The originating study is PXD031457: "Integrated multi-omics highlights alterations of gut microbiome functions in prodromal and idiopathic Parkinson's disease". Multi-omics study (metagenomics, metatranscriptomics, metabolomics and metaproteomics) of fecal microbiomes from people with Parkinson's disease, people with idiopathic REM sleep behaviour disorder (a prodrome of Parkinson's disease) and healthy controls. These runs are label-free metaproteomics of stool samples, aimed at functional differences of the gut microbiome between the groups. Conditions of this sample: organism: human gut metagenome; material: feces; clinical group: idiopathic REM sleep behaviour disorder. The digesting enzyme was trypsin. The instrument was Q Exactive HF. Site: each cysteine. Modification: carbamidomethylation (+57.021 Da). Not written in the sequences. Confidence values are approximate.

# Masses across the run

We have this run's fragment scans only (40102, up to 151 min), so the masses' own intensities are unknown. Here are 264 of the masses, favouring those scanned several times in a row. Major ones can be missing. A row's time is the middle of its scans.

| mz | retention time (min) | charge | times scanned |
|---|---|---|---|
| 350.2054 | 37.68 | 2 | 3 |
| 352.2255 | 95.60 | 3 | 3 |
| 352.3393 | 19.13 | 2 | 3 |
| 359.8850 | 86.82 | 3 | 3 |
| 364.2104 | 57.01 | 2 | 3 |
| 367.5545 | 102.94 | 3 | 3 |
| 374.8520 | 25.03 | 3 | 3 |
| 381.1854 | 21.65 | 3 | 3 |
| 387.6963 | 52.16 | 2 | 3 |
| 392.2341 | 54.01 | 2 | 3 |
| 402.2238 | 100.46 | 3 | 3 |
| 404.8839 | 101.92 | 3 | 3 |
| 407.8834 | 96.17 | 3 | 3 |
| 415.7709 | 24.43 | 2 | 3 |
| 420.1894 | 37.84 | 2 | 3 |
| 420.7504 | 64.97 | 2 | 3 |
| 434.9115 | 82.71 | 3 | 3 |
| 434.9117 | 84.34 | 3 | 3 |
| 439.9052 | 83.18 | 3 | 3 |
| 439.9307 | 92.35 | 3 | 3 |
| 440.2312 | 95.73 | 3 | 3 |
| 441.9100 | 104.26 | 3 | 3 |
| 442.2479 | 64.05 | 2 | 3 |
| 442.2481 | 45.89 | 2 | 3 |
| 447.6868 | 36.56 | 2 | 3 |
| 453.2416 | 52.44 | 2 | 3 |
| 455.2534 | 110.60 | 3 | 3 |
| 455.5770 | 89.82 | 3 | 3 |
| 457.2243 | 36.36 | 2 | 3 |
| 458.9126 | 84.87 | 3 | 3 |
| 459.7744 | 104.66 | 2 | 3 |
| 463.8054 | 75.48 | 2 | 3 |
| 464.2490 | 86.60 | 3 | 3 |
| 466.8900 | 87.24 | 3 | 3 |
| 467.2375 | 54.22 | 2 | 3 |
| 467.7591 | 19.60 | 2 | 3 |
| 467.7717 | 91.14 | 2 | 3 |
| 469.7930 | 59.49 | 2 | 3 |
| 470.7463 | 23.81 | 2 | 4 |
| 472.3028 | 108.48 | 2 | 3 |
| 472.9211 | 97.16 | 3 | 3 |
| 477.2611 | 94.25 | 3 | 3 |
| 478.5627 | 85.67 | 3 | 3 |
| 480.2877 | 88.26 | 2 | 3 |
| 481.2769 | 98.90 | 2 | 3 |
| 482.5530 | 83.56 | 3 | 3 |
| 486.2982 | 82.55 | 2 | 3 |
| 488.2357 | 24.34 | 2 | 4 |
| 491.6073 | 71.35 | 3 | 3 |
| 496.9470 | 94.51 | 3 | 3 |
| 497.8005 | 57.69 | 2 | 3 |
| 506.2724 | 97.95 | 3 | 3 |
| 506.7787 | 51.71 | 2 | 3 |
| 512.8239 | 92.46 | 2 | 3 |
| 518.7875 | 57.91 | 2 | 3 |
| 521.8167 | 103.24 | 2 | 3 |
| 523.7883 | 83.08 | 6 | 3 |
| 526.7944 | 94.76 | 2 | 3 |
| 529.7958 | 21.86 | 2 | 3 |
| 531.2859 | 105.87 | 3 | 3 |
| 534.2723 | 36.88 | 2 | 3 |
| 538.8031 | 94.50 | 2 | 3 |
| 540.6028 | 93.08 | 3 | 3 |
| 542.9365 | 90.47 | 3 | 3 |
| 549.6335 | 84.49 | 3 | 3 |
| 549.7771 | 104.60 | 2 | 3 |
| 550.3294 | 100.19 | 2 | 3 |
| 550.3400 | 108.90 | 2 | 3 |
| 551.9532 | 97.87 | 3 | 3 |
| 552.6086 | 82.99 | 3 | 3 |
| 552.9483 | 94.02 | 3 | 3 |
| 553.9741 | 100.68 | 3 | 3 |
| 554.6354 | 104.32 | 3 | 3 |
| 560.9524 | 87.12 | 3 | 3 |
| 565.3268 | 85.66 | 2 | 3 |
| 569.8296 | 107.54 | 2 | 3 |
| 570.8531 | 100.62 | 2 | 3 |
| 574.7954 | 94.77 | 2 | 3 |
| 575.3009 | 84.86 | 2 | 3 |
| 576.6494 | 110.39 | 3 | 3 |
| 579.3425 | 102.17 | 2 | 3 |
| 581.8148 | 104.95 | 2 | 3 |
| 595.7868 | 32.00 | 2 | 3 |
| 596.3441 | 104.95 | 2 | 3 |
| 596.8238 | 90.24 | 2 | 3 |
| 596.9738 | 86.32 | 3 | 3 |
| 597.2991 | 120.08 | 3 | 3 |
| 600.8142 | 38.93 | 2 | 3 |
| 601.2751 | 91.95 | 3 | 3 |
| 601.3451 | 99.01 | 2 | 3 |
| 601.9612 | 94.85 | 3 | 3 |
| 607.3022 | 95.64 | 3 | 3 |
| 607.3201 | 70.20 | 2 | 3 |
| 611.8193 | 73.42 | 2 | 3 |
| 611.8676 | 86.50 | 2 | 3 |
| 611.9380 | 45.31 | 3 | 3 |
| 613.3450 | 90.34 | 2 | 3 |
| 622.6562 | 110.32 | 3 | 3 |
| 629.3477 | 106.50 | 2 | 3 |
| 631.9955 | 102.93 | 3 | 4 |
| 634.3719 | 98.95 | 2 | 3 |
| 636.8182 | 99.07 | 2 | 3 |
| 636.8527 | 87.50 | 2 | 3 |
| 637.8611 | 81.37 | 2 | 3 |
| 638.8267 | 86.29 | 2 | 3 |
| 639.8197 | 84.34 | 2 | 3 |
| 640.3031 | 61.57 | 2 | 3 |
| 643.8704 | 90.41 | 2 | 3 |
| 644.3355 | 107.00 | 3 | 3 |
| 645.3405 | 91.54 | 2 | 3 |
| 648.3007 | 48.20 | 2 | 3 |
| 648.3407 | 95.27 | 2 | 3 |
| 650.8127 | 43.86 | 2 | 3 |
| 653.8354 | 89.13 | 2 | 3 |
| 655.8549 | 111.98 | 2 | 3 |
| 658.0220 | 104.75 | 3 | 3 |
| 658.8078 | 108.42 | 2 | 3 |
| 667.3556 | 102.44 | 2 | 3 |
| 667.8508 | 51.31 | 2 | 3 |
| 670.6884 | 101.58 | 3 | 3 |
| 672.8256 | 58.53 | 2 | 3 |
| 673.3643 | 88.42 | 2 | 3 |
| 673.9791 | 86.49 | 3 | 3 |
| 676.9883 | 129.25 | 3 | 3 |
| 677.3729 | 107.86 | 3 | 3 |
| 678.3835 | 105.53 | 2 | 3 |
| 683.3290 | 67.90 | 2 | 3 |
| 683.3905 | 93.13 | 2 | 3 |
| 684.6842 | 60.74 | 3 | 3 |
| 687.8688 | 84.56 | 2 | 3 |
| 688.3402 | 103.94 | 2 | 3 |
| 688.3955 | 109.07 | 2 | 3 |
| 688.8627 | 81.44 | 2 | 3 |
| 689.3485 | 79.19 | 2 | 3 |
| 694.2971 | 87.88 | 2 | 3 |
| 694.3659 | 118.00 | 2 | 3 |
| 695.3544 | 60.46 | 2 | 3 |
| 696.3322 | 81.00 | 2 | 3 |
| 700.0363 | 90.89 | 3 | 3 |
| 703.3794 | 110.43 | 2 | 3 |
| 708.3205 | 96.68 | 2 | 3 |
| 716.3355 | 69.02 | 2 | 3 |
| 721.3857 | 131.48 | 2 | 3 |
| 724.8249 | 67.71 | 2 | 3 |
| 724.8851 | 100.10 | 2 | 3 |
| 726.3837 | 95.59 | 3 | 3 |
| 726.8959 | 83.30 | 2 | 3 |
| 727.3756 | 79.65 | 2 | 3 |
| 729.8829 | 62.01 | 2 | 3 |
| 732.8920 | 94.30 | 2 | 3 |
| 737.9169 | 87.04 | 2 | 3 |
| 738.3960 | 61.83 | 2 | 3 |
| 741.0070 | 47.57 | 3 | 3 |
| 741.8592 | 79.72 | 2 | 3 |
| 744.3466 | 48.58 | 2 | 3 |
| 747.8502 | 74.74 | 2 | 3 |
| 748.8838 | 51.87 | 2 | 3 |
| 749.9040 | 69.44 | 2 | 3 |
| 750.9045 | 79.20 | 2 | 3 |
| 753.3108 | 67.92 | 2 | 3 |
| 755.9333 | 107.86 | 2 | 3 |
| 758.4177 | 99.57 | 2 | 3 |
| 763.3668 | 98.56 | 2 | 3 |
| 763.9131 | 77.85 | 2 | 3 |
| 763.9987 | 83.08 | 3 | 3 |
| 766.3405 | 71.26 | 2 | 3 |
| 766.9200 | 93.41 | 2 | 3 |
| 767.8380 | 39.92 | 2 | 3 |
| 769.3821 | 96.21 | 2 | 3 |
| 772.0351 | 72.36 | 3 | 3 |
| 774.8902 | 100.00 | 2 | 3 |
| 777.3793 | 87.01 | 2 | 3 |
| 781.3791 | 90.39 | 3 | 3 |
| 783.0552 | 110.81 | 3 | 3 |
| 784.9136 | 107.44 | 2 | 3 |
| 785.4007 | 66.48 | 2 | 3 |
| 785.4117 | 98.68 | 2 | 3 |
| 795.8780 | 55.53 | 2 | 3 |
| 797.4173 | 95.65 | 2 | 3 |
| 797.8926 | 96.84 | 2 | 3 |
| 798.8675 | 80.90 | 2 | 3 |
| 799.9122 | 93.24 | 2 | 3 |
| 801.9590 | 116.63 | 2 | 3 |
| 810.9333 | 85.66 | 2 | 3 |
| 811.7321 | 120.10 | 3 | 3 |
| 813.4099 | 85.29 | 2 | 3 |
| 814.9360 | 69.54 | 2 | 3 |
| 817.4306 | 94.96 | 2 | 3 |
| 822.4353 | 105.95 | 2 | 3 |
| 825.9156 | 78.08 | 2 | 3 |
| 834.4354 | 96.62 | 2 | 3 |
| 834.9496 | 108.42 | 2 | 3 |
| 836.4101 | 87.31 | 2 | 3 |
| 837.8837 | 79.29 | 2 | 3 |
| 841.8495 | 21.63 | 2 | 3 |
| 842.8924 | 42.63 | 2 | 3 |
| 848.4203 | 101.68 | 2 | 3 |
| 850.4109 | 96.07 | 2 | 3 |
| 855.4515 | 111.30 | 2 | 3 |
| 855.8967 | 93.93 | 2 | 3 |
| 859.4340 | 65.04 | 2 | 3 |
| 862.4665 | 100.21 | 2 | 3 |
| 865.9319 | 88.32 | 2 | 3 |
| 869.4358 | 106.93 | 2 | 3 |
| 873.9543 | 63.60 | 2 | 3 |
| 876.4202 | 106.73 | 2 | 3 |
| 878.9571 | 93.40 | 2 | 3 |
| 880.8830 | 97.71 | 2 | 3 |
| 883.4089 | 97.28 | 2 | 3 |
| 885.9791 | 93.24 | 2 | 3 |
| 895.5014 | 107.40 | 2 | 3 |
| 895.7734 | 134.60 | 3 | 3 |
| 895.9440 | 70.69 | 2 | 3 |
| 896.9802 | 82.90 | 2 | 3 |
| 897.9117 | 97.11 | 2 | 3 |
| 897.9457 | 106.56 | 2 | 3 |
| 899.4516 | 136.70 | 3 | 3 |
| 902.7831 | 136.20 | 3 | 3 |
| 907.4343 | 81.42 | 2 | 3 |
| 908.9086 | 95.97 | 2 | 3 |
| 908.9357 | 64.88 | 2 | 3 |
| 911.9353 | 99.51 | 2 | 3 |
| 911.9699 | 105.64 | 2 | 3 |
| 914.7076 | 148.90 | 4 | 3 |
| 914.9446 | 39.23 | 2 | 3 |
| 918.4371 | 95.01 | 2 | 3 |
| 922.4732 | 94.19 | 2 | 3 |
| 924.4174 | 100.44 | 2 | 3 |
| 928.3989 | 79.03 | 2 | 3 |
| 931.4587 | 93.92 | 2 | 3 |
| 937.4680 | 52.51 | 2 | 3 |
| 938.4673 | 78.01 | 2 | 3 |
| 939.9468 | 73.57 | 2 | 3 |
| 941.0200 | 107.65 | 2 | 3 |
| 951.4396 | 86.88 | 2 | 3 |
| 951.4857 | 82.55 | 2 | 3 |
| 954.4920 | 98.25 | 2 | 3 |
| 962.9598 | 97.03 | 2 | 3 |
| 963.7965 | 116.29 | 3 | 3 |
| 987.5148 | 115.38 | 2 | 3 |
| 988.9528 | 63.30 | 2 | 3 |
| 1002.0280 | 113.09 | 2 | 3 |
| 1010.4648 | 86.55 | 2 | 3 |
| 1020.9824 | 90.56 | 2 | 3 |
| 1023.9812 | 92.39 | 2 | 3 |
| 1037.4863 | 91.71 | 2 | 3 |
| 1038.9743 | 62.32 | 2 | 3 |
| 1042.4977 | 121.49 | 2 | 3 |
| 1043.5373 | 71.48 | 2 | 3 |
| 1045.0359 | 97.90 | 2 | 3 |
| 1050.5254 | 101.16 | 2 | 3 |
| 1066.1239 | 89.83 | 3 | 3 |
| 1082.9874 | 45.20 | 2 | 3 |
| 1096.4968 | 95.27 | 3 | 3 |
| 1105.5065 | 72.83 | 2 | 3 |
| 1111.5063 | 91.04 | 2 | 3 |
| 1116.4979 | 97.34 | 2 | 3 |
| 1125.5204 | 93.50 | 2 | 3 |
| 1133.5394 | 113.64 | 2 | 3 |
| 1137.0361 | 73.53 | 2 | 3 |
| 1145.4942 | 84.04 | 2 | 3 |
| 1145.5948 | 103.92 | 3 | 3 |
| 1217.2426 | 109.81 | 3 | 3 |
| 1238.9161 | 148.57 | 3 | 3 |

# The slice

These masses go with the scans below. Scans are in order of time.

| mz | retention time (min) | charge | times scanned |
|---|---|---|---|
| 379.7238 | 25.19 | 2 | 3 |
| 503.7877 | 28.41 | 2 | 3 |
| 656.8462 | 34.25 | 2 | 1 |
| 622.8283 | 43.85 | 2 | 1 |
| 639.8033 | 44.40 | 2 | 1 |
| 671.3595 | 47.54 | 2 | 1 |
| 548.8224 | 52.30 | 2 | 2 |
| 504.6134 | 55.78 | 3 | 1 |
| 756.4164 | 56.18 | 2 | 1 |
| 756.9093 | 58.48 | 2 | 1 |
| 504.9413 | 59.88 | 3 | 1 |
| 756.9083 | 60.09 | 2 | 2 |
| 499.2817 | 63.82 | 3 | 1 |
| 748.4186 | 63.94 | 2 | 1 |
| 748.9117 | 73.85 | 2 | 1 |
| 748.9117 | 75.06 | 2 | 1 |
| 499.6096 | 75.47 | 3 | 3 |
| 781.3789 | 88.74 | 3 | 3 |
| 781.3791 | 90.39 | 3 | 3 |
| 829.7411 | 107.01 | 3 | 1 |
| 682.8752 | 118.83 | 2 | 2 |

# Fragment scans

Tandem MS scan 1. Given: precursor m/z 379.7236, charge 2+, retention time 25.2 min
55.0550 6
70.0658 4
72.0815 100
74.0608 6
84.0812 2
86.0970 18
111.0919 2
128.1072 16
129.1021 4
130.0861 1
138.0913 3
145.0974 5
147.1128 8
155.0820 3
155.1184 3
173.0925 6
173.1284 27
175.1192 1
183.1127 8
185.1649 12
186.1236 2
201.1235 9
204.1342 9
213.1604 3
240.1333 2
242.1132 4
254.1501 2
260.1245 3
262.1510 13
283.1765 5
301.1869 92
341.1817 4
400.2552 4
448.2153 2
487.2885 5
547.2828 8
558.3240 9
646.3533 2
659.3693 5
Top hit: VTASVPGK
How sure: 99%
Fragment matches:
m/z 147.1128: y1
m/z 204.1342: y2
m/z 301.1869: y3
m/z 400.2552: y4
m/z 487.2885: y5
m/z 558.3240: y6
m/z 659.3693: y7
m/z 201.1235: b2
m/z 129.1021: y1-H2O
m/z 130.0861: y1-NH3
m/z 186.1236: y2-H2O
m/z 283.1765: y3-H2O
m/z 183.1127: b2-H2O
m/z 254.1501: b3-H2O
m/z 341.1817: b4-H2O
m/z 173.1284: a2
m/z 145.0974: int TA-CO
m/z 155.0820: int PG
m/z 173.0925: int TA
m/z 242.1132: int TAS-H2O
m/z 260.1245: int TAS
m/z 70.0658: imm P
m/z 72.0815: imm V
m/z 74.0608: imm T
m/z 84.0812: imm K-NH3

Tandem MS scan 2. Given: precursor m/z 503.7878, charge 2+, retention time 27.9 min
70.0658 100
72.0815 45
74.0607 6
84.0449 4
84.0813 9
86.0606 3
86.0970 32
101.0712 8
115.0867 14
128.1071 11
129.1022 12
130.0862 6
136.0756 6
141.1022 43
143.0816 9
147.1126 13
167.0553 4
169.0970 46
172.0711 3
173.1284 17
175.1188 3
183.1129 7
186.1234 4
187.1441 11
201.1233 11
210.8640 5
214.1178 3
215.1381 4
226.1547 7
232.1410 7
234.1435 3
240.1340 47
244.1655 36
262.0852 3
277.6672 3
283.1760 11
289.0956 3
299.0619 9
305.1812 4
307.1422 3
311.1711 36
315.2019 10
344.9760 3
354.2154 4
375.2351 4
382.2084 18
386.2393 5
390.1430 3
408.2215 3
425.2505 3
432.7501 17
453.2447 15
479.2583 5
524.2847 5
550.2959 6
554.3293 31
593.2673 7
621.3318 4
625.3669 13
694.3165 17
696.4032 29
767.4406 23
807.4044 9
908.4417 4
Top hit: AAPAAAPKAAAP
How sure: 90%
Lower-ranked matches: AAPAAAPAKAAP [10%]
The peaks leave doubt about the order of one residue pair.
Fragment matches for the leading candidate:
m/z 554.3293: y6
m/z 277.6672: y6²⁺
m/z 625.3669: y7
m/z 696.4032: y8
m/z 767.4406: y9
m/z 432.7501: y10²⁺
m/z 143.0816: b2
m/z 240.1340: b3
m/z 311.1711: b4
m/z 382.2084: b5
m/z 453.2447: b6
m/z 550.2959: b7
m/z 169.0970: y2-H2O
m/z 115.0867: a2
m/z 283.1760: a4
m/z 354.2154: a5
m/z 425.2505: a6
m/z 214.1178: int AAA
m/z 226.1547: int PK
m/z 408.2215: int PAAAP
m/z 70.0658: imm P
m/z 84.0813: imm K-NH3

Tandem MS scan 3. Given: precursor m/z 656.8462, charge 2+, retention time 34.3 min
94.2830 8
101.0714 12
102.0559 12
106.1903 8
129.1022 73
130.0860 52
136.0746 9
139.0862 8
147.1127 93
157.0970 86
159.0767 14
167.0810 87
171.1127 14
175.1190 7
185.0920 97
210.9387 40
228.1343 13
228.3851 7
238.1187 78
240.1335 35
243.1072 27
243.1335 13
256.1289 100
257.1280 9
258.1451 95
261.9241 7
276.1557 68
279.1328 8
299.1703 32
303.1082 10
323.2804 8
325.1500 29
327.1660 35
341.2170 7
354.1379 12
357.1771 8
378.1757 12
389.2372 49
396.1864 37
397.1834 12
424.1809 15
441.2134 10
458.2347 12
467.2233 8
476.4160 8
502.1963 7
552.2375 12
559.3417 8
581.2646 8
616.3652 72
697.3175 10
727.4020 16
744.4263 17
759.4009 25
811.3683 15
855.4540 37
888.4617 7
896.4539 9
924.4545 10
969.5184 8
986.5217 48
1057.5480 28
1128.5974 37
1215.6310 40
Top hit: PSAANQQGGIIEK
How sure: 99%
Fragment matches:
m/z 147.1127: y1
m/z 276.1557: y2
m/z 389.2372: y3
m/z 559.3417: y5
m/z 616.3652: y6
m/z 744.4263: y7
m/z 986.5217: y9
m/z 1057.5480: y10
m/z 1128.5974: y11
m/z 1215.6310: y12
m/z 185.0920: b2
m/z 256.1289: b3
m/z 327.1660: b4
m/z 441.2134: b5
m/z 697.3175: b7
m/z 811.3683: b9
m/z 924.4545: b10
m/z 129.1022: y1-H2O
m/z 130.0860: y1-NH3
m/z 258.1451: y2-H2O
m/z 727.4020: y7-NH3
m/z 855.4540: y8-NH3
m/z 167.0810: b2-H2O
m/z 238.1187: b3-H2O
m/z 424.1809: b5-NH3
m/z 552.2375: b6-NH3
m/z 157.0970: a2
m/z 228.1343: a3
m/z 299.1703: a4
m/z 896.4539: a10
m/z 159.0767: int SA
m/z 171.1127: int GI
m/z 243.1072: int NQ
m/z 243.1335: int IE
m/z 341.2170: int GGII
m/z 101.0714: imm Q
m/z 102.0559: imm E

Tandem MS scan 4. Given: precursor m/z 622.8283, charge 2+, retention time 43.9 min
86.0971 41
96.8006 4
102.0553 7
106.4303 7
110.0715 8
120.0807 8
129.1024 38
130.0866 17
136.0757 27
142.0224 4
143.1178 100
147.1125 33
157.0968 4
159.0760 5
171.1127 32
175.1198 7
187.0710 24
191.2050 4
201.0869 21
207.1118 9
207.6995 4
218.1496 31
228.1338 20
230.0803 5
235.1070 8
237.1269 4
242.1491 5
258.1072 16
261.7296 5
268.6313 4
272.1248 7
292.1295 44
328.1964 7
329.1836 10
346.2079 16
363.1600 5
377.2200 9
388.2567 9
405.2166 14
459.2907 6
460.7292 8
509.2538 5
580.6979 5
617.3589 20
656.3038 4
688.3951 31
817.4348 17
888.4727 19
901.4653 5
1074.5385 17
Top hit: AVGEAEASAIQAK
How sure: 99%
Fragment matches:
m/z 147.1125: y1
m/z 218.1496: y2
m/z 346.2079: y3
m/z 459.2907: y4
m/z 617.3589: y6
m/z 688.3951: y7
m/z 817.4348: y8
m/z 888.4727: y9
m/z 1074.5385: y11
m/z 171.1127: b2
m/z 228.1338: b3
m/z 129.1024: y1-H2O
m/z 130.0866: y1-NH3
m/z 328.1964: y3-H2O
m/z 329.1836: y3-NH3
m/z 143.1178: a2
m/z 157.0968: int VG
m/z 159.0760: int AS
m/z 187.0710: int GE
m/z 201.0869: int EA
m/z 242.1491: int IQ
m/z 258.1072: int GEA
m/z 272.1248: int AEA
m/z 86.0971: imm L/I
m/z 102.0553: imm E

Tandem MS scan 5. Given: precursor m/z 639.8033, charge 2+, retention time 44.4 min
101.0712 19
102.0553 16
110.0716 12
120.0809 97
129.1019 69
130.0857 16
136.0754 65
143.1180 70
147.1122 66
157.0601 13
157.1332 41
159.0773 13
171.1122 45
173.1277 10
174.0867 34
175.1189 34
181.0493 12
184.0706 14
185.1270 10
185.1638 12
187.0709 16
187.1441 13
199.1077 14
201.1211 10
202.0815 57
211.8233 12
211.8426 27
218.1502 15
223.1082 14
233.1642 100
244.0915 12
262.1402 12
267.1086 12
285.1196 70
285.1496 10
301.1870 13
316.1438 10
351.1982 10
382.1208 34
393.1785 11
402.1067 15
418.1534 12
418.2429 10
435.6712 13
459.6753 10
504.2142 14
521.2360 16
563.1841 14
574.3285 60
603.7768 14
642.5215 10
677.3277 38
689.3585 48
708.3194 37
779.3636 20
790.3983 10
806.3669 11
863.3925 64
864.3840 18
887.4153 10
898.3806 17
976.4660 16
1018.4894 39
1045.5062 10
Top hit: NSTIGEGVQMDK
How sure: 99%
Fragment matches:
m/z 147.1122: y1
m/z 262.1402: y2
m/z 393.1785: y3
m/z 521.2360: y4
m/z 677.3277: y6
m/z 806.3669: y7
m/z 863.3925: y8
m/z 976.4660: y9
m/z 202.0815: b2
m/z 129.1019: y1-H2O
m/z 130.0857: y1-NH3
m/z 504.2142: y4-NH3
m/z 184.0706: b2-H2O
m/z 285.1196: b3-H2O
m/z 174.0867: a2
m/z 244.0915: int GEG
m/z 101.0712: imm Q
m/z 102.0553: imm E

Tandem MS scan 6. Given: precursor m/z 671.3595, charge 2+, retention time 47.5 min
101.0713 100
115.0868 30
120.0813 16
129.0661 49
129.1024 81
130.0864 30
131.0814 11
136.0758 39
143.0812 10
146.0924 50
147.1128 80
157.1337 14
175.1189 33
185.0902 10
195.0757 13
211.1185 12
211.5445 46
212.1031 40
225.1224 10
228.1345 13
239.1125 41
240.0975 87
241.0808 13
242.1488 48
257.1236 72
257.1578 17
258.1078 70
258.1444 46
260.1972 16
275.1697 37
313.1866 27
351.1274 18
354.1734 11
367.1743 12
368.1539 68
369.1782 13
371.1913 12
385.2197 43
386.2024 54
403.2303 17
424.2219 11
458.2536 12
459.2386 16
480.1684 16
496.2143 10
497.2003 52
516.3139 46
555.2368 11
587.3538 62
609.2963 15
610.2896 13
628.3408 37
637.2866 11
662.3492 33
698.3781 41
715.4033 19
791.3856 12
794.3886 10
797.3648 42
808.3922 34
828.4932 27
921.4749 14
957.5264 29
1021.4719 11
Top hit: QQQELQALQQK
How sure: 99%
Fragment matches:
m/z 147.1128: y1
m/z 275.1697: y2
m/z 403.2303: y3
m/z 516.3139: y4
m/z 587.3538: y5
m/z 715.4033: y6
m/z 828.4932: y7
m/z 957.5264: y8
m/z 257.1236: b2
m/z 129.1024: y1-H2O
m/z 130.0864: y1-NH3
m/z 258.1444: y2-NH3
m/z 385.2197: y3-H2O
m/z 386.2024: y3-NH3
m/z 698.3781: y6-NH3
m/z 239.1125: b2-H2O
m/z 240.0975: b2-NH3
m/z 367.1743: b3-H2O
m/z 368.1539: b3-NH3
m/z 496.2143: b4-H2O
m/z 497.2003: b4-NH3
m/z 609.2963: b5-H2O
m/z 610.2896: b5-NH3
m/z 808.3922: b7-H2O
m/z 921.4749: b8-H2O
m/z 101.0713: a1
m/z 662.3492: prec-H2O²⁺
m/z 242.1488: int LQ
m/z 258.1078: int QE
m/z 313.1866: int LQA
m/z 371.1913: int QEL

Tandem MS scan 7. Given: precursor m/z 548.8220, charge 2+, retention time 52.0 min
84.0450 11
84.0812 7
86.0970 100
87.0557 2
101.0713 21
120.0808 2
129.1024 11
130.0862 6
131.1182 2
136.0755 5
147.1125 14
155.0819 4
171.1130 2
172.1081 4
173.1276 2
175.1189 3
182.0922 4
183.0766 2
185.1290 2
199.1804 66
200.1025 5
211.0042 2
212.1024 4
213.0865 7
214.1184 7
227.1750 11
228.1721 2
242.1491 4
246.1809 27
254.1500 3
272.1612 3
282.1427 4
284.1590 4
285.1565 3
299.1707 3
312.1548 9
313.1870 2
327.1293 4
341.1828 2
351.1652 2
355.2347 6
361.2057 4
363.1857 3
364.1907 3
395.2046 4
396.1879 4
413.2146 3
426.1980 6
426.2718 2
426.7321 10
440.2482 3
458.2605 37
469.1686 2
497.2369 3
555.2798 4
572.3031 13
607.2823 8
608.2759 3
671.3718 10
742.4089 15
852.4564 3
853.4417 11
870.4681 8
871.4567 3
Top hit: LIQAVNPDVK
How sure: 99%
Fragment matches:
m/z 147.1125: y1
m/z 246.1809: y2
m/z 361.2057: y3
m/z 458.2605: y4
m/z 572.3031: y5
m/z 671.3718: y6
m/z 742.4089: y7
m/z 870.4681: y8
m/z 227.1750: b2
m/z 355.2347: b3
m/z 426.2718: b4
m/z 129.1024: y1-H2O
m/z 130.0862: y1-NH3
m/z 228.1721: y2-H2O
m/z 440.2482: y4-H2O
m/z 555.2798: y5-NH3
m/z 852.4564: y8-H2O
m/z 853.4417: y8-NH3
m/z 426.7321: y8-H2O²⁺
m/z 199.1804: a2
m/z 171.1130: int AV
m/z 172.1081: int QA-CO
m/z 200.1025: int QA
m/z 212.1024: int NP
m/z 213.0865: int PD
m/z 214.1184: int VN
m/z 242.1491: int IQ
m/z 285.1565: int AVN
m/z 299.1707: int QAV
m/z 312.1548: int PDV
m/z 313.1870: int IQA
m/z 327.1293: int NPD
m/z 413.2146: int QAVN
m/z 426.1980: int VNPD
m/z 84.0450: imm Q-NH3
m/z 84.0812: imm K-NH3
m/z 86.0970: imm L/I
m/z 87.0557: imm N
m/z 101.0713: imm Q

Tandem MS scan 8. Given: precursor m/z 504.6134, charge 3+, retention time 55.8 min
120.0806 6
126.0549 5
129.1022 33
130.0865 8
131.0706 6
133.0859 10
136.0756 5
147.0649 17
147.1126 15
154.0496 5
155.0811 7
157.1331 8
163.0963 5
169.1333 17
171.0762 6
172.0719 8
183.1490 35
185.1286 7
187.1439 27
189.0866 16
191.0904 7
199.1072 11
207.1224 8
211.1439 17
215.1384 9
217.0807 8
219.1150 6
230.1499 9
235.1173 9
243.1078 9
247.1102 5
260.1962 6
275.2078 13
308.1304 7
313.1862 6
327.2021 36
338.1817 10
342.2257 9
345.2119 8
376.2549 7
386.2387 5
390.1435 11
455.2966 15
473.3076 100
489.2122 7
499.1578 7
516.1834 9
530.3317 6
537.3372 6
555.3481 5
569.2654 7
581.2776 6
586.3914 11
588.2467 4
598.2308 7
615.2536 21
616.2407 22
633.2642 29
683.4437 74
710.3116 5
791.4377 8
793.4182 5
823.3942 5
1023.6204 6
Top hit: NGAM[Oxidation]VSGPVPLPTKK
How sure: 99%
Fragment matches:
m/z 147.1126: y1
m/z 275.2078: y2
m/z 376.2549: y3
m/z 473.3076: y4
m/z 586.3914: y5
m/z 683.4437: y6
m/z 342.2257: y6²⁺
m/z 1023.6204: y10
m/z 172.0719: b2
m/z 243.1078: b3
m/z 390.1435: b4
m/z 489.2122: b5
m/z 633.2642: b7
m/z 129.1022: y1-H2O
m/z 130.0865: y1-NH3
m/z 455.2966: y4-H2O
m/z 569.2654: b7-CH4SO
m/z 615.2536: b7-H2O
m/z 616.2407: b7-NH3
m/z 155.0811: int GP
m/z 183.1490: int PL-CO
m/z 199.1072: int PT
m/z 211.1439: int PL
m/z 219.1150: int M[Oxidation]V-CO
m/z 230.1499: int TK
m/z 247.1102: int M[Oxidation]V
m/z 327.2021: int PTK
m/z 537.3372: int PLPTK

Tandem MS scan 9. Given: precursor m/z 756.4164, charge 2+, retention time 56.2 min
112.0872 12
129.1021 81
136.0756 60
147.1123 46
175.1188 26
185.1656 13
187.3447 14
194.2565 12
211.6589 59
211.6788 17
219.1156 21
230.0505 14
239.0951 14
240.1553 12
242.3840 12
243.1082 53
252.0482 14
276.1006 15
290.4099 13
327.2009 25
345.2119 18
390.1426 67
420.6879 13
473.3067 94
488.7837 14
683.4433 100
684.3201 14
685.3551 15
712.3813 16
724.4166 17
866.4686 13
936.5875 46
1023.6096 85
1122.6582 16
The same neutral mass as scan 8, at another charge and at about the same time. The peaks in common include that scan's b3, b4, y1, y4, y6 and y10.
Top hit: NGAM[Oxidation]VSGPVPLPTKK
How sure: 99%
Fragment matches:
m/z 147.1123: y1
m/z 473.3067: y4
m/z 683.4433: y6
m/z 936.5875: y9
m/z 1023.6096: y10
m/z 243.1082: b3
m/z 390.1426: b4
m/z 129.1021: y1-H2O
m/z 724.4166: prec-CH4SO²⁺
m/z 276.1006: int GAM[Oxidation]
m/z 327.2009: int PTK

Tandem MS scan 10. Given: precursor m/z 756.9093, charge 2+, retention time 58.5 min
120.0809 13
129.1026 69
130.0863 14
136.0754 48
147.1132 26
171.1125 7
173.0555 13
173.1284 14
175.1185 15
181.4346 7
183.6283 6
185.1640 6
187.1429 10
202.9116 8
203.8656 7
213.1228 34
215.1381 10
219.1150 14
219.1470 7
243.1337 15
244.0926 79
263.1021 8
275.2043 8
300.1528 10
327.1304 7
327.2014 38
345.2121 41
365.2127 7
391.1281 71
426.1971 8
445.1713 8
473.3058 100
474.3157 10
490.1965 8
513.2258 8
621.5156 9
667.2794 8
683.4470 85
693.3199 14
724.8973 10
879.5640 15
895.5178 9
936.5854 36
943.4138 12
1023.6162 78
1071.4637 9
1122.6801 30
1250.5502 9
Against scan 8, the neutral mass is about 0.99 Da heavier. Recurring here: scan 8's y1, y2, y4, y6 and y10. Moved by the same mass: scan 8's b2 to 173.0555, b3 to 244.0926, b4 to 391.1281, b5 to 490.1965.
Top hit: N[Deamidated]GAM[Oxidation]VSGPVPLPTKK
How sure: 95%
Fragment matches:
m/z 147.1132: y1
m/z 275.2043: y2
m/z 473.3058: y4
m/z 683.4470: y6
m/z 879.5640: y8
m/z 936.5854: y9
m/z 1023.6162: y10
m/z 1122.6801: y11
m/z 173.0555: b2
m/z 244.0926: b3
m/z 391.1281: b4
m/z 490.1965: b5
m/z 129.1026: y1-H2O
m/z 130.0863: y1-NH3
m/z 327.1304: b4-CH4SO
m/z 426.1971: b5-CH4SO
m/z 513.2258: b6-CH4SO
m/z 327.2014: int PTK

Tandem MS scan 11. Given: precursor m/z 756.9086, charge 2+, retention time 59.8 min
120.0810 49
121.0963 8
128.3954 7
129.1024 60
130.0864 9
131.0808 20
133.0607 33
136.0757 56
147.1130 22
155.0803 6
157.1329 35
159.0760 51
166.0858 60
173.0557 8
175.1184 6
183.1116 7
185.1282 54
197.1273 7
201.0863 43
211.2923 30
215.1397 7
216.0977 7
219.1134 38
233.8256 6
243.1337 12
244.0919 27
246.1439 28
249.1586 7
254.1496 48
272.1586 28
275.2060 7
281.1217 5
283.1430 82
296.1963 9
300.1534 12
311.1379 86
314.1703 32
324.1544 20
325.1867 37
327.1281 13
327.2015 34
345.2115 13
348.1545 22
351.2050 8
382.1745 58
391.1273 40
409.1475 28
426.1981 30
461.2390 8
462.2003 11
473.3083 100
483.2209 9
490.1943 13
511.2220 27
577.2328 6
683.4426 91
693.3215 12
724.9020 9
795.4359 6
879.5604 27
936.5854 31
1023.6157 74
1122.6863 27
The same precursor as scan 10. The peaks in common include that scan's y1, y2, y4, y6, y8, y9, y10 and y11.
Top hit: N[Deamidated]GAM[Oxidation]VSGPVPLPTKK
How sure: 95%
Fragment matches:
m/z 147.1130: y1
m/z 275.2060: y2
m/z 473.3083: y4
m/z 683.4426: y6
m/z 879.5604: y8
m/z 936.5854: y9
m/z 1023.6157: y10
m/z 1122.6863: y11
m/z 173.0557: b2
m/z 244.0919: b3
m/z 391.1273: b4
m/z 490.1943: b5
m/z 577.2328: b6
m/z 129.1024: y1-H2O
m/z 130.0864: y1-NH3
m/z 327.1281: b4-CH4SO
m/z 426.1981: b5-CH4SO
m/z 216.0977: a3
m/z 462.2003: a5
m/z 724.9020: prec-CH4SO²⁺
m/z 254.1496: int GPV
m/z 327.2015: int PTK

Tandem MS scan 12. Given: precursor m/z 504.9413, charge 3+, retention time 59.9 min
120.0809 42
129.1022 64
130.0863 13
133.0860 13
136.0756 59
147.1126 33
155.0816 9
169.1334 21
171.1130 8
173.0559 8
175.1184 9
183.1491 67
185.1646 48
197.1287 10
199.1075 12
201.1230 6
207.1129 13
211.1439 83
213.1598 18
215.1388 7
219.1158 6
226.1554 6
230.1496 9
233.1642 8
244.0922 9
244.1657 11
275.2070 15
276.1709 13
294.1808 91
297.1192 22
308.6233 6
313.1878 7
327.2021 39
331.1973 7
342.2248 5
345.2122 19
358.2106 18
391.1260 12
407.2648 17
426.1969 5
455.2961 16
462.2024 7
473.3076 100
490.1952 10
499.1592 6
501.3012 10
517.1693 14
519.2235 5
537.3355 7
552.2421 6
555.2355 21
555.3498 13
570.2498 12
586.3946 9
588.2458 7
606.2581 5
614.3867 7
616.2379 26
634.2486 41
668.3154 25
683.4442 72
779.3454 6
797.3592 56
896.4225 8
The same neutral mass as scan 11, in a different charge state and at about the same time. Shared peaks include scan 11's b2, b3, b4, b5, y1, y2, y4 and y6.
Top hit: N[Deamidated]GAM[Oxidation]VSGPVPLPTKK
How sure: 98%
Fragment matches:
m/z 147.1126: y1
m/z 275.2070: y2
m/z 473.3076: y4
m/z 586.3946: y5
m/z 683.4442: y6
m/z 342.2248: y6²⁺
m/z 173.0559: b2
m/z 244.0922: b3
m/z 391.1260: b4
m/z 490.1952: b5
m/z 634.2486: b7
m/z 129.1022: y1-H2O
m/z 130.0863: y1-NH3
m/z 455.2961: y4-H2O
m/z 426.1969: b5-CH4SO
m/z 570.2498: b7-CH4SO
m/z 616.2379: b7-H2O
m/z 462.2024: a5
m/z 606.2581: a7
m/z 294.1808: int PVP
m/z 327.2021: int PTK
m/z 407.2648: int PVPL
m/z 537.3355: int PLPTK

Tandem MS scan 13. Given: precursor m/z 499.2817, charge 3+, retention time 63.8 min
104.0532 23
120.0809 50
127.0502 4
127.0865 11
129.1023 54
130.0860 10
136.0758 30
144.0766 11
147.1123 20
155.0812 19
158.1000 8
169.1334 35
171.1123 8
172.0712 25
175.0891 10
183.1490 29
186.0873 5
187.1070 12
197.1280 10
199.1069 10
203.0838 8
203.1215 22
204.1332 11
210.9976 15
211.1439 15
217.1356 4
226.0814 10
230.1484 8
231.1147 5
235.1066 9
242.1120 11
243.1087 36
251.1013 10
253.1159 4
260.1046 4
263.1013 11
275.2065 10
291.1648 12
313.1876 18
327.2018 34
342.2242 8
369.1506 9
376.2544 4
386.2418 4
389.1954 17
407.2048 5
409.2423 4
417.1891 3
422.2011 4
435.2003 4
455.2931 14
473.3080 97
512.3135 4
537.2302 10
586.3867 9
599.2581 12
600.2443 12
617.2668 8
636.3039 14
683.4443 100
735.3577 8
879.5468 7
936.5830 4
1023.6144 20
Compared with scan 9, the neutral mass is about 15.99 Da lighter. The peaks in common include scan 9's b3, y1, y4, y6, y9 and y10.
Top hit: NGAMVSGPVPLPTKK
How sure: 99%
Fragment matches:
m/z 147.1123: y1
m/z 275.2065: y2
m/z 376.2544: y3
m/z 473.3080: y4
m/z 586.3867: y5
m/z 683.4443: y6
m/z 342.2242: y6²⁺
m/z 936.5830: y9
m/z 1023.6144: y10
m/z 512.3135: y10²⁺
m/z 172.0712: b2
m/z 243.1087: b3
m/z 617.2668: b7
m/z 129.1023: y1-H2O
m/z 130.0860: y1-NH3
m/z 455.2931: y4-H2O
m/z 226.0814: b3-NH3
m/z 599.2581: b7-H2O
m/z 600.2443: b7-NH3
m/z 144.0766: a2
m/z 127.0865: int GP-CO
m/z 155.0812: int GP
m/z 169.1334: int PV-CO
m/z 171.1123: int PT-CO
m/z 175.0891: int AM-CO
m/z 183.1490: int PL-CO
m/z 187.1070: int VS
m/z 197.1280: int PV
m/z 199.1069: int PT
m/z 203.0838: int AM
m/z 203.1215: int MV-CO
m/z 211.1439: int PL
m/z 230.1484: int TK
m/z 231.1147: int MV
m/z 242.1120: int SGP
m/z 260.1046: int GAM
m/z 327.2018: int PTK
m/z 409.2423: int PLPT
m/z 104.0532: imm M

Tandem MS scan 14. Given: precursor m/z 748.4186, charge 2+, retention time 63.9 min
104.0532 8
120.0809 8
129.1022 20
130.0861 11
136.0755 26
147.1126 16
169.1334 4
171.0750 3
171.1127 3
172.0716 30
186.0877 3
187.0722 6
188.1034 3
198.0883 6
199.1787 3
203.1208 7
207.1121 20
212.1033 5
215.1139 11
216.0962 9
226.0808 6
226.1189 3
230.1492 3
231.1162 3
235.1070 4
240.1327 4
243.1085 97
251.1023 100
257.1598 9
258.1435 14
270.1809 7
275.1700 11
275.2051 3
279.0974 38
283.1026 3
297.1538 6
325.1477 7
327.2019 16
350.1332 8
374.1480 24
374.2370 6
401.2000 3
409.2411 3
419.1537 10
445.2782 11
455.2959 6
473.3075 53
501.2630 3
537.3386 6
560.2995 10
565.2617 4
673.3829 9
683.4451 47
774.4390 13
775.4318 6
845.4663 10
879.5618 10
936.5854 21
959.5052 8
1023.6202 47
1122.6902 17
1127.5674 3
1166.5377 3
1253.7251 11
Same neutral mass as scan 13, in a different charge state and at about the same time. The peaks in common include scan 13's b2, b3, y1, y2, y4, y6, y9 and y10.
Top hit: NGAMVSGPVPLPTKK
How sure: 99%
Fragment matches:
m/z 147.1126: y1
m/z 275.2051: y2
m/z 473.3075: y4
m/z 683.4451: y6
m/z 879.5618: y8
m/z 936.5854: y9
m/z 1023.6202: y10
m/z 1122.6902: y11
m/z 1253.7251: y12
m/z 172.0716: b2
m/z 243.1085: b3
m/z 374.1480: b4
m/z 129.1022: y1-H2O
m/z 130.0861: y1-NH3
m/z 455.2959: y4-H2O
m/z 226.0808: b3-NH3
m/z 215.1139: a3
m/z 203.1208: int MV-CO
m/z 230.1492: int TK
m/z 231.1162: int MV
m/z 327.2019: int PTK
m/z 409.2411: int PLPT
m/z 537.3386: int PLPTK
m/z 104.0532: imm M

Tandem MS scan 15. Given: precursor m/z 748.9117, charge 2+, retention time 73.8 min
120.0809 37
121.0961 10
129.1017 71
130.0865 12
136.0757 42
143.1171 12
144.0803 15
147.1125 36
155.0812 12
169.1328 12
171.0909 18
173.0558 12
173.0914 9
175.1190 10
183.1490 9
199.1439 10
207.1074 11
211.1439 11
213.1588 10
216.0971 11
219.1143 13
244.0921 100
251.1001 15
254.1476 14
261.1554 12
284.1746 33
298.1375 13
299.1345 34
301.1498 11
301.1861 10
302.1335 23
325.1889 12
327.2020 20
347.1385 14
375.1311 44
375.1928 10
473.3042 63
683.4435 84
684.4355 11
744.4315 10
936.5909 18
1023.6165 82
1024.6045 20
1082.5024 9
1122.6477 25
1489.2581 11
Compared with scan 13, the neutral mass is about 0.99 Da heavier. The peaks in common include scan 13's y1, y4, y6, y9 and y10. Shifted by that mass: scan 13's b2 to 173.0558, b3 to 244.0921.
Top hit: N[Deamidated]GAMVSGPVPLPTKK
How sure: 98%
Fragment matches:
m/z 147.1125: y1
m/z 473.3042: y4
m/z 683.4435: y6
m/z 936.5909: y9
m/z 1023.6165: y10
m/z 173.0558: b2
m/z 244.0921: b3
m/z 375.1311: b4
m/z 129.1017: y1-H2O
m/z 130.0865: y1-NH3
m/z 216.0971: a3
m/z 347.1385: a4
m/z 155.0812: int GP
m/z 183.1490: int PL-CO
m/z 211.1439: int PL
m/z 254.1476: int GPV
m/z 327.2020: int PTK

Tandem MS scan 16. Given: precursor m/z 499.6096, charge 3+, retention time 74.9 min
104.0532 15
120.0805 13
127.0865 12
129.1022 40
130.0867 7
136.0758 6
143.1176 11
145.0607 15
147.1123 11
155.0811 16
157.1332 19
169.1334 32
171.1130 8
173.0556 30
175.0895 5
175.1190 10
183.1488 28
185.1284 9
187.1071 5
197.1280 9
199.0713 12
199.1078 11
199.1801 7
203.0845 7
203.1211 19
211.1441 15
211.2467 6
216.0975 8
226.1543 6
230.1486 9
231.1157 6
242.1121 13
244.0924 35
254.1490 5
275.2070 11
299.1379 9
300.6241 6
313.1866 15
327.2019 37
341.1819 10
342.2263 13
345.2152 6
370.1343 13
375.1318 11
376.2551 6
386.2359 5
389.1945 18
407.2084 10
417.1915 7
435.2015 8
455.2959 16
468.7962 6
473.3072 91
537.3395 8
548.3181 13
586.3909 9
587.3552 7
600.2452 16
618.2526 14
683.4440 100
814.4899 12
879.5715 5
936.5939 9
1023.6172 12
The same neutral mass as scan 15, at another charge. The peaks in common include scan 15's b2, b3, b4, y1, y4, y6, y9 and y10.
Top hit: N[Deamidated]GAMVSGPVPLPTKK
How sure: 98%
Fragment matches:
m/z 147.1123: y1
m/z 275.2070: y2
m/z 376.2551: y3
m/z 473.3072: y4
m/z 586.3909: y5
m/z 683.4440: y6
m/z 342.2263: y6²⁺
m/z 879.5715: y8
m/z 936.5939: y9
m/z 468.7962: y9²⁺
m/z 1023.6172: y10
m/z 173.0556: b2
m/z 244.0924: b3
m/z 375.1318: b4
m/z 618.2526: b7
m/z 129.1022: y1-H2O
m/z 130.0867: y1-NH3
m/z 455.2959: y4-H2O
m/z 600.2452: b7-H2O
m/z 145.0607: a2
m/z 216.0975: a3
m/z 127.0865: int GP-CO
m/z 155.0811: int GP
m/z 169.1334: int PV-CO
m/z 171.1130: int PT-CO
m/z 175.0895: int AM-CO
m/z 183.1488: int PL-CO
m/z 187.1071: int VS
m/z 197.1280: int PV
m/z 199.1078: int PT
m/z 203.0845: int AM
m/z 203.1211: int MV-CO
m/z 211.1441: int PL
m/z 230.1486: int TK
m/z 231.1157: int MV
m/z 242.1121: int SGP
m/z 254.1490: int GPV
m/z 327.2019: int PTK
m/z 341.1819: int VSGP
m/z 537.3395: int PLPTK
m/z 104.0532: imm M

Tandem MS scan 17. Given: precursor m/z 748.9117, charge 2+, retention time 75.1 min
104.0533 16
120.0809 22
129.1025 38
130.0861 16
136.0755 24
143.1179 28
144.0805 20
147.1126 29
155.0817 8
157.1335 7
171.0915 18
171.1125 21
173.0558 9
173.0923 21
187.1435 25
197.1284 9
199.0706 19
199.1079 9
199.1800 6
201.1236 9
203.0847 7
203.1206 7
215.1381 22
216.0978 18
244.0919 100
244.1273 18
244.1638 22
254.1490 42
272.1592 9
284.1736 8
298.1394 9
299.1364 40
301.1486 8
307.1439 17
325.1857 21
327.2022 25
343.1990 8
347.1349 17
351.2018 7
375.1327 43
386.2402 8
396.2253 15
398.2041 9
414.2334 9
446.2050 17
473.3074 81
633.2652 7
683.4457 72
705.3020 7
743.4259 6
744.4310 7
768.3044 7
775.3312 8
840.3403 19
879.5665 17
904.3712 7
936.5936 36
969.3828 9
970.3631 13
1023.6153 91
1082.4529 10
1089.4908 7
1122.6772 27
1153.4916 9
The same precursor as scan 15. The peaks in common include that scan's b2, b3, b4, y1, y4, y6, y9 and y10.
Top hit: N[Deamidated]GAMVSGPVPLPTKK
How sure: 98%
Fragment matches:
m/z 147.1126: y1
m/z 473.3074: y4
m/z 683.4457: y6
m/z 879.5665: y8
m/z 936.5936: y9
m/z 1023.6153: y10
m/z 1122.6772: y11
m/z 173.0558: b2
m/z 244.0919: b3
m/z 375.1327: b4
m/z 129.1025: y1-H2O
m/z 130.0861: y1-NH3
m/z 216.0978: a3
m/z 347.1349: a4
m/z 155.0817: int GP
m/z 171.1125: int PT-CO
m/z 197.1284: int PV
m/z 199.1079: int PT
m/z 203.0847: int AM
m/z 244.1273: int VSG
m/z 254.1490: int GPV
m/z 327.2022: int PTK
m/z 351.2018: int GPVP
m/z 104.0533: imm M

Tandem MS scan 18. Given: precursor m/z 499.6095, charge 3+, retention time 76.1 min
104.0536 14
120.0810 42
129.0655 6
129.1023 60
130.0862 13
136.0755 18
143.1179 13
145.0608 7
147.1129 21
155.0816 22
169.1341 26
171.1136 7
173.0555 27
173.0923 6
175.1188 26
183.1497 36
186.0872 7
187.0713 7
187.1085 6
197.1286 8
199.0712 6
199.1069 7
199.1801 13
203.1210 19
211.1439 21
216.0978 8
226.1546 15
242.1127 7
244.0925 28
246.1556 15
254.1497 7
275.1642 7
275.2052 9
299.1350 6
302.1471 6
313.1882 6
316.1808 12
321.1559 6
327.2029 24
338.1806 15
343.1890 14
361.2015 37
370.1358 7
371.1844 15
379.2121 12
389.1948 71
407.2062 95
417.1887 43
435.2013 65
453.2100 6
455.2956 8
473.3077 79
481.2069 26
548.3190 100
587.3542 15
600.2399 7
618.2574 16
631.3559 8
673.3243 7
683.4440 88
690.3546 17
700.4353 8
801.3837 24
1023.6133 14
The same precursor as scan 16. Shared peaks include scan 16's b2, b3, b7, y1, y2, y4, y6 and y10.
Top hit: N[Deamidated]GAMVSGPVPLPTKK
How sure: 98%
Fragment matches:
m/z 147.1129: y1
m/z 275.2052: y2
m/z 473.3077: y4
m/z 683.4440: y6
m/z 1023.6133: y10
m/z 173.0555: b2
m/z 244.0925: b3
m/z 618.2574: b7
m/z 129.1023: y1-H2O
m/z 130.0862: y1-NH3
m/z 455.2956: y4-H2O
m/z 600.2399: b7-H2O
m/z 145.0608: a2
m/z 216.0978: a3
m/z 242.1127: int SGP
m/z 254.1497: int GPV
m/z 327.2029: int PTK
m/z 104.0536: imm M

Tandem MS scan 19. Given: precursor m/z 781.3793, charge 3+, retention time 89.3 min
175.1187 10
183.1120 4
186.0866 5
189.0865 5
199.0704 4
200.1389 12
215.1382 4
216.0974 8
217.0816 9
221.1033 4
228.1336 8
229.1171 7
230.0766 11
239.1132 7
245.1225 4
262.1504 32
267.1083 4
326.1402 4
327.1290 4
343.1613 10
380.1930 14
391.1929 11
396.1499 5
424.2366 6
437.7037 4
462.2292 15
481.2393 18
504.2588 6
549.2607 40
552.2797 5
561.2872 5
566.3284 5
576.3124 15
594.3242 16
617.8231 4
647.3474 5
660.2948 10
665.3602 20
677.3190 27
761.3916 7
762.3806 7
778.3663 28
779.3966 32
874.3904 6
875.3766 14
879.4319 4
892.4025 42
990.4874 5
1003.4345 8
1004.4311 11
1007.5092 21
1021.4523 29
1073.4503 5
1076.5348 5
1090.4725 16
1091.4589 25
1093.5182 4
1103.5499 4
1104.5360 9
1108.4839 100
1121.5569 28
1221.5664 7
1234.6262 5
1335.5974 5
Top hit: SSSQRASSQ[Deamidated]TSLGGTICRVCAK
How sure: 30%
Lower-ranked matches: SSSQ[Deamidated]RASSQTSLGGTICRVCAK [25%]
The peaks do not settle the modification site.
Fragment matches for the leading candidate:
m/z 1007.5092: y8
m/z 504.2588: y8²⁺
m/z 1121.5569: y10
m/z 1234.6262: y11
m/z 617.8231: y11²⁺
m/z 1021.4523: b10
m/z 1108.4839: b11
m/z 1221.5664: b12
m/z 1335.5974: b14
m/z 200.1389: y2-H2O
m/z 990.4874: y8-NH3
m/z 1103.5499: y10-H2O
m/z 1104.5360: y10-NH3
m/z 552.2797: y10-H2O²⁺
m/z 1003.4345: b10-H2O
m/z 1004.4311: b10-NH3
m/z 1090.4725: b11-H2O
m/z 1091.4589: b11-NH3
m/z 216.0974: int GGT
m/z 228.1336: int LGG

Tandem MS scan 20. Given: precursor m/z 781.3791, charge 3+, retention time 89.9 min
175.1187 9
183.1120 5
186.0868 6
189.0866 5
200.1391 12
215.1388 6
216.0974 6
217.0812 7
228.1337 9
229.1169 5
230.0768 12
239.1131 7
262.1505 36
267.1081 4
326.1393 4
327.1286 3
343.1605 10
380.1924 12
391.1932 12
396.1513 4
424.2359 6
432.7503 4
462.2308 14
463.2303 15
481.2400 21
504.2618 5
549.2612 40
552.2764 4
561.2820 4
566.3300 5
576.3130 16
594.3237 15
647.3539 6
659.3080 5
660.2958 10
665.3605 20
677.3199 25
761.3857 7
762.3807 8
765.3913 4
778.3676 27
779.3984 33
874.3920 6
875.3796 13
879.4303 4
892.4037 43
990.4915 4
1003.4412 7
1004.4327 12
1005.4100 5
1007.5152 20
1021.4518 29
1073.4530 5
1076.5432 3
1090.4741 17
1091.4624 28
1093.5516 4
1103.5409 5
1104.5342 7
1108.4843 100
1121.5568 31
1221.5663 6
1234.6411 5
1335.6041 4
Top hit: SSSQRASSQ[Deamidated]TSLGGTICRVCAK
How sure: 25%
Lower-ranked matches: SSSQ[Deamidated]RASSQTSLGGTICRVCAK [25%]
The peaks do not settle the modification site.
Fragment matches for the leading candidate:
m/z 1007.5152: y8
m/z 504.2618: y8²⁺
m/z 1121.5568: y10
m/z 561.2820: y10²⁺
m/z 1234.6411: y11
m/z 1021.4518: b10
m/z 1108.4843: b11
m/z 1221.5663: b12
m/z 1335.6041: b14
m/z 200.1391: y2-H2O
m/z 990.4915: y8-NH3
m/z 1103.5409: y10-H2O
m/z 1104.5342: y10-NH3
m/z 552.2764: y10-H2O²⁺
m/z 1003.4412: b10-H2O
m/z 1004.4327: b10-NH3
m/z 1090.4741: b11-H2O
m/z 1091.4624: b11-NH3
m/z 659.3080: b14-H2O²⁺
m/z 216.0974: int GGT
m/z 228.1337: int LGG

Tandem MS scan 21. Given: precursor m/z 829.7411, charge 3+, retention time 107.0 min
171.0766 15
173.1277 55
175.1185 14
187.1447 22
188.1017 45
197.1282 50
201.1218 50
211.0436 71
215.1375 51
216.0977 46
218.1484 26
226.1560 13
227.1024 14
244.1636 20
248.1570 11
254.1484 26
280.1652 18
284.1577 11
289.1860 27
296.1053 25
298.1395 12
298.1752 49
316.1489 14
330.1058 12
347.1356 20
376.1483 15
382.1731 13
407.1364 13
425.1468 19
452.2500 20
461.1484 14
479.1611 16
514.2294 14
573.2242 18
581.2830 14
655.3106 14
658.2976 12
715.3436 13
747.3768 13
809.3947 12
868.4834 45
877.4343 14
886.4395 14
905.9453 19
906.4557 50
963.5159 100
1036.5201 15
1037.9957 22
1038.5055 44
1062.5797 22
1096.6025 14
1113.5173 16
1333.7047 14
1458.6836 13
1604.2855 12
Top hit: NTPVTYGPYDVDKNIDIEYAAK with an M+1 precursor
How sure: 99%
Fragment matches:
m/z 218.1484: y2
m/z 289.1860: y3
m/z 452.2500: y4
m/z 581.2830: y5
m/z 809.3947: y7
m/z 1036.5201: y9
m/z 747.3768: y13²⁺
m/z 877.4343: y15²⁺
m/z 905.9453: y16²⁺
m/z 1037.9957: y18²⁺
m/z 216.0977: b2
m/z 201.1218: y2-NH3
m/z 715.3436: b7-H2O
m/z 188.1017: a2
m/z 280.1652: int TPV-H2O
m/z 298.1752: int TPV
m/z 376.1483: int PYD
m/z 1038.5055: y18²⁺ M+1

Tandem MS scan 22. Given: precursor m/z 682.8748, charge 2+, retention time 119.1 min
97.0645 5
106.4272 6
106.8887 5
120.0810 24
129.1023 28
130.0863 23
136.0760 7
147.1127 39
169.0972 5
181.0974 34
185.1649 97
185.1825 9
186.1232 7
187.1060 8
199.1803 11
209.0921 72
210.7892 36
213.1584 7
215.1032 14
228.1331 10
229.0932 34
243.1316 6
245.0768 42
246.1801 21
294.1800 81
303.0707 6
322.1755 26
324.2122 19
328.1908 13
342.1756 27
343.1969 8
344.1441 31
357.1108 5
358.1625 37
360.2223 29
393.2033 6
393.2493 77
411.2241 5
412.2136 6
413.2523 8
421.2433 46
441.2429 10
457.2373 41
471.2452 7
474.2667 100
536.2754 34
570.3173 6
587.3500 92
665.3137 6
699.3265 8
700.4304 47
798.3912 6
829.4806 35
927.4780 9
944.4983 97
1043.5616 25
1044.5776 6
Top hit: [Gln->pyro-Glu]-QPIVDEIINNVK
How sure: 99%
Fragment matches:
m/z 147.1127: y1
m/z 246.1801: y2
m/z 360.2223: y3
m/z 474.2667: y4
m/z 587.3500: y5
m/z 700.4304: y6
m/z 829.4806: y7
m/z 944.4983: y8
m/z 1043.5616: y9
m/z 209.0921: b2
m/z 322.1755: b3
m/z 421.2433: b4
m/z 536.2754: b5
m/z 665.3137: b6
m/z 129.1023: y1-H2O
m/z 130.0863: y1-NH3
m/z 343.1969: y3-NH3
m/z 457.2373: y4-NH3
m/z 570.3173: y5-NH3
m/z 927.4780: y8-NH3
m/z 181.0974: a2
m/z 294.1800: a3
m/z 393.2493: a4
m/z 185.1649: int IV-CO
m/z 187.1060: int VD-CO
m/z 213.1584: int IV
m/z 215.1032: int VD
m/z 228.1331: int IN
m/z 229.0932: int NN
m/z 243.1316: int EI
m/z 245.0768: int DE
m/z 342.1756: int INN
m/z 344.1441: int VDE
m/z 358.1625: int DEI
m/z 441.2429: int INNV
m/z 471.2452: int DEII

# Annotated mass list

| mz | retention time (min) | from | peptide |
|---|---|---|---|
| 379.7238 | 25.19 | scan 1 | VTASVPGK |
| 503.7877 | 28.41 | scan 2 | AAPAAAPKAAAP |
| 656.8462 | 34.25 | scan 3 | PSAANQQGGIIEK |
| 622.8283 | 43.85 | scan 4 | AVGEAEASAIQAK |
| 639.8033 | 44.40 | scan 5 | NSTIGEGVQMDK |
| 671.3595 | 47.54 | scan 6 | QQQELQALQQK |
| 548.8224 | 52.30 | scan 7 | LIQAVNPDVK |
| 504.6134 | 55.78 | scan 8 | NGAM[Oxidation]VSGPVPLPTKK |
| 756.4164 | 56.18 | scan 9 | NGAM[Oxidation]VSGPVPLPTKK |
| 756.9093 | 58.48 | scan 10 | N[Deamidated]GAM[Oxidation]VSGPVPLPTKK |
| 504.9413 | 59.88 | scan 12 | N[Deamidated]GAM[Oxidation]VSGPVPLPTKK |
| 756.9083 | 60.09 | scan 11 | N[Deamidated]GAM[Oxidation]VSGPVPLPTKK |
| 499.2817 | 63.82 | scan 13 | NGAMVSGPVPLPTKK |
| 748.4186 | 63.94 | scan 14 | NGAMVSGPVPLPTKK |
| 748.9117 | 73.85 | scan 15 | N[Deamidated]GAMVSGPVPLPTKK |
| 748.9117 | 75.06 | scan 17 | N[Deamidated]GAMVSGPVPLPTKK |
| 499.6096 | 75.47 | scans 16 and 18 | N[Deamidated]GAMVSGPVPLPTKK |
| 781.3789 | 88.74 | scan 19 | SSSQRASSQ[Deamidated]TSLGGTICRVCAK (only a guess) |
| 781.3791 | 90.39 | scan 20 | SSSQRASSQ[Deamidated]TSLGGTICRVCAK (only a guess) |
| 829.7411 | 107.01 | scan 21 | NTPVTYGPYDVDKNIDIEYAAK with an M+1 precursor |
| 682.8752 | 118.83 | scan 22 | [Gln->pyro-Glu]-QPIVDEIINNVK |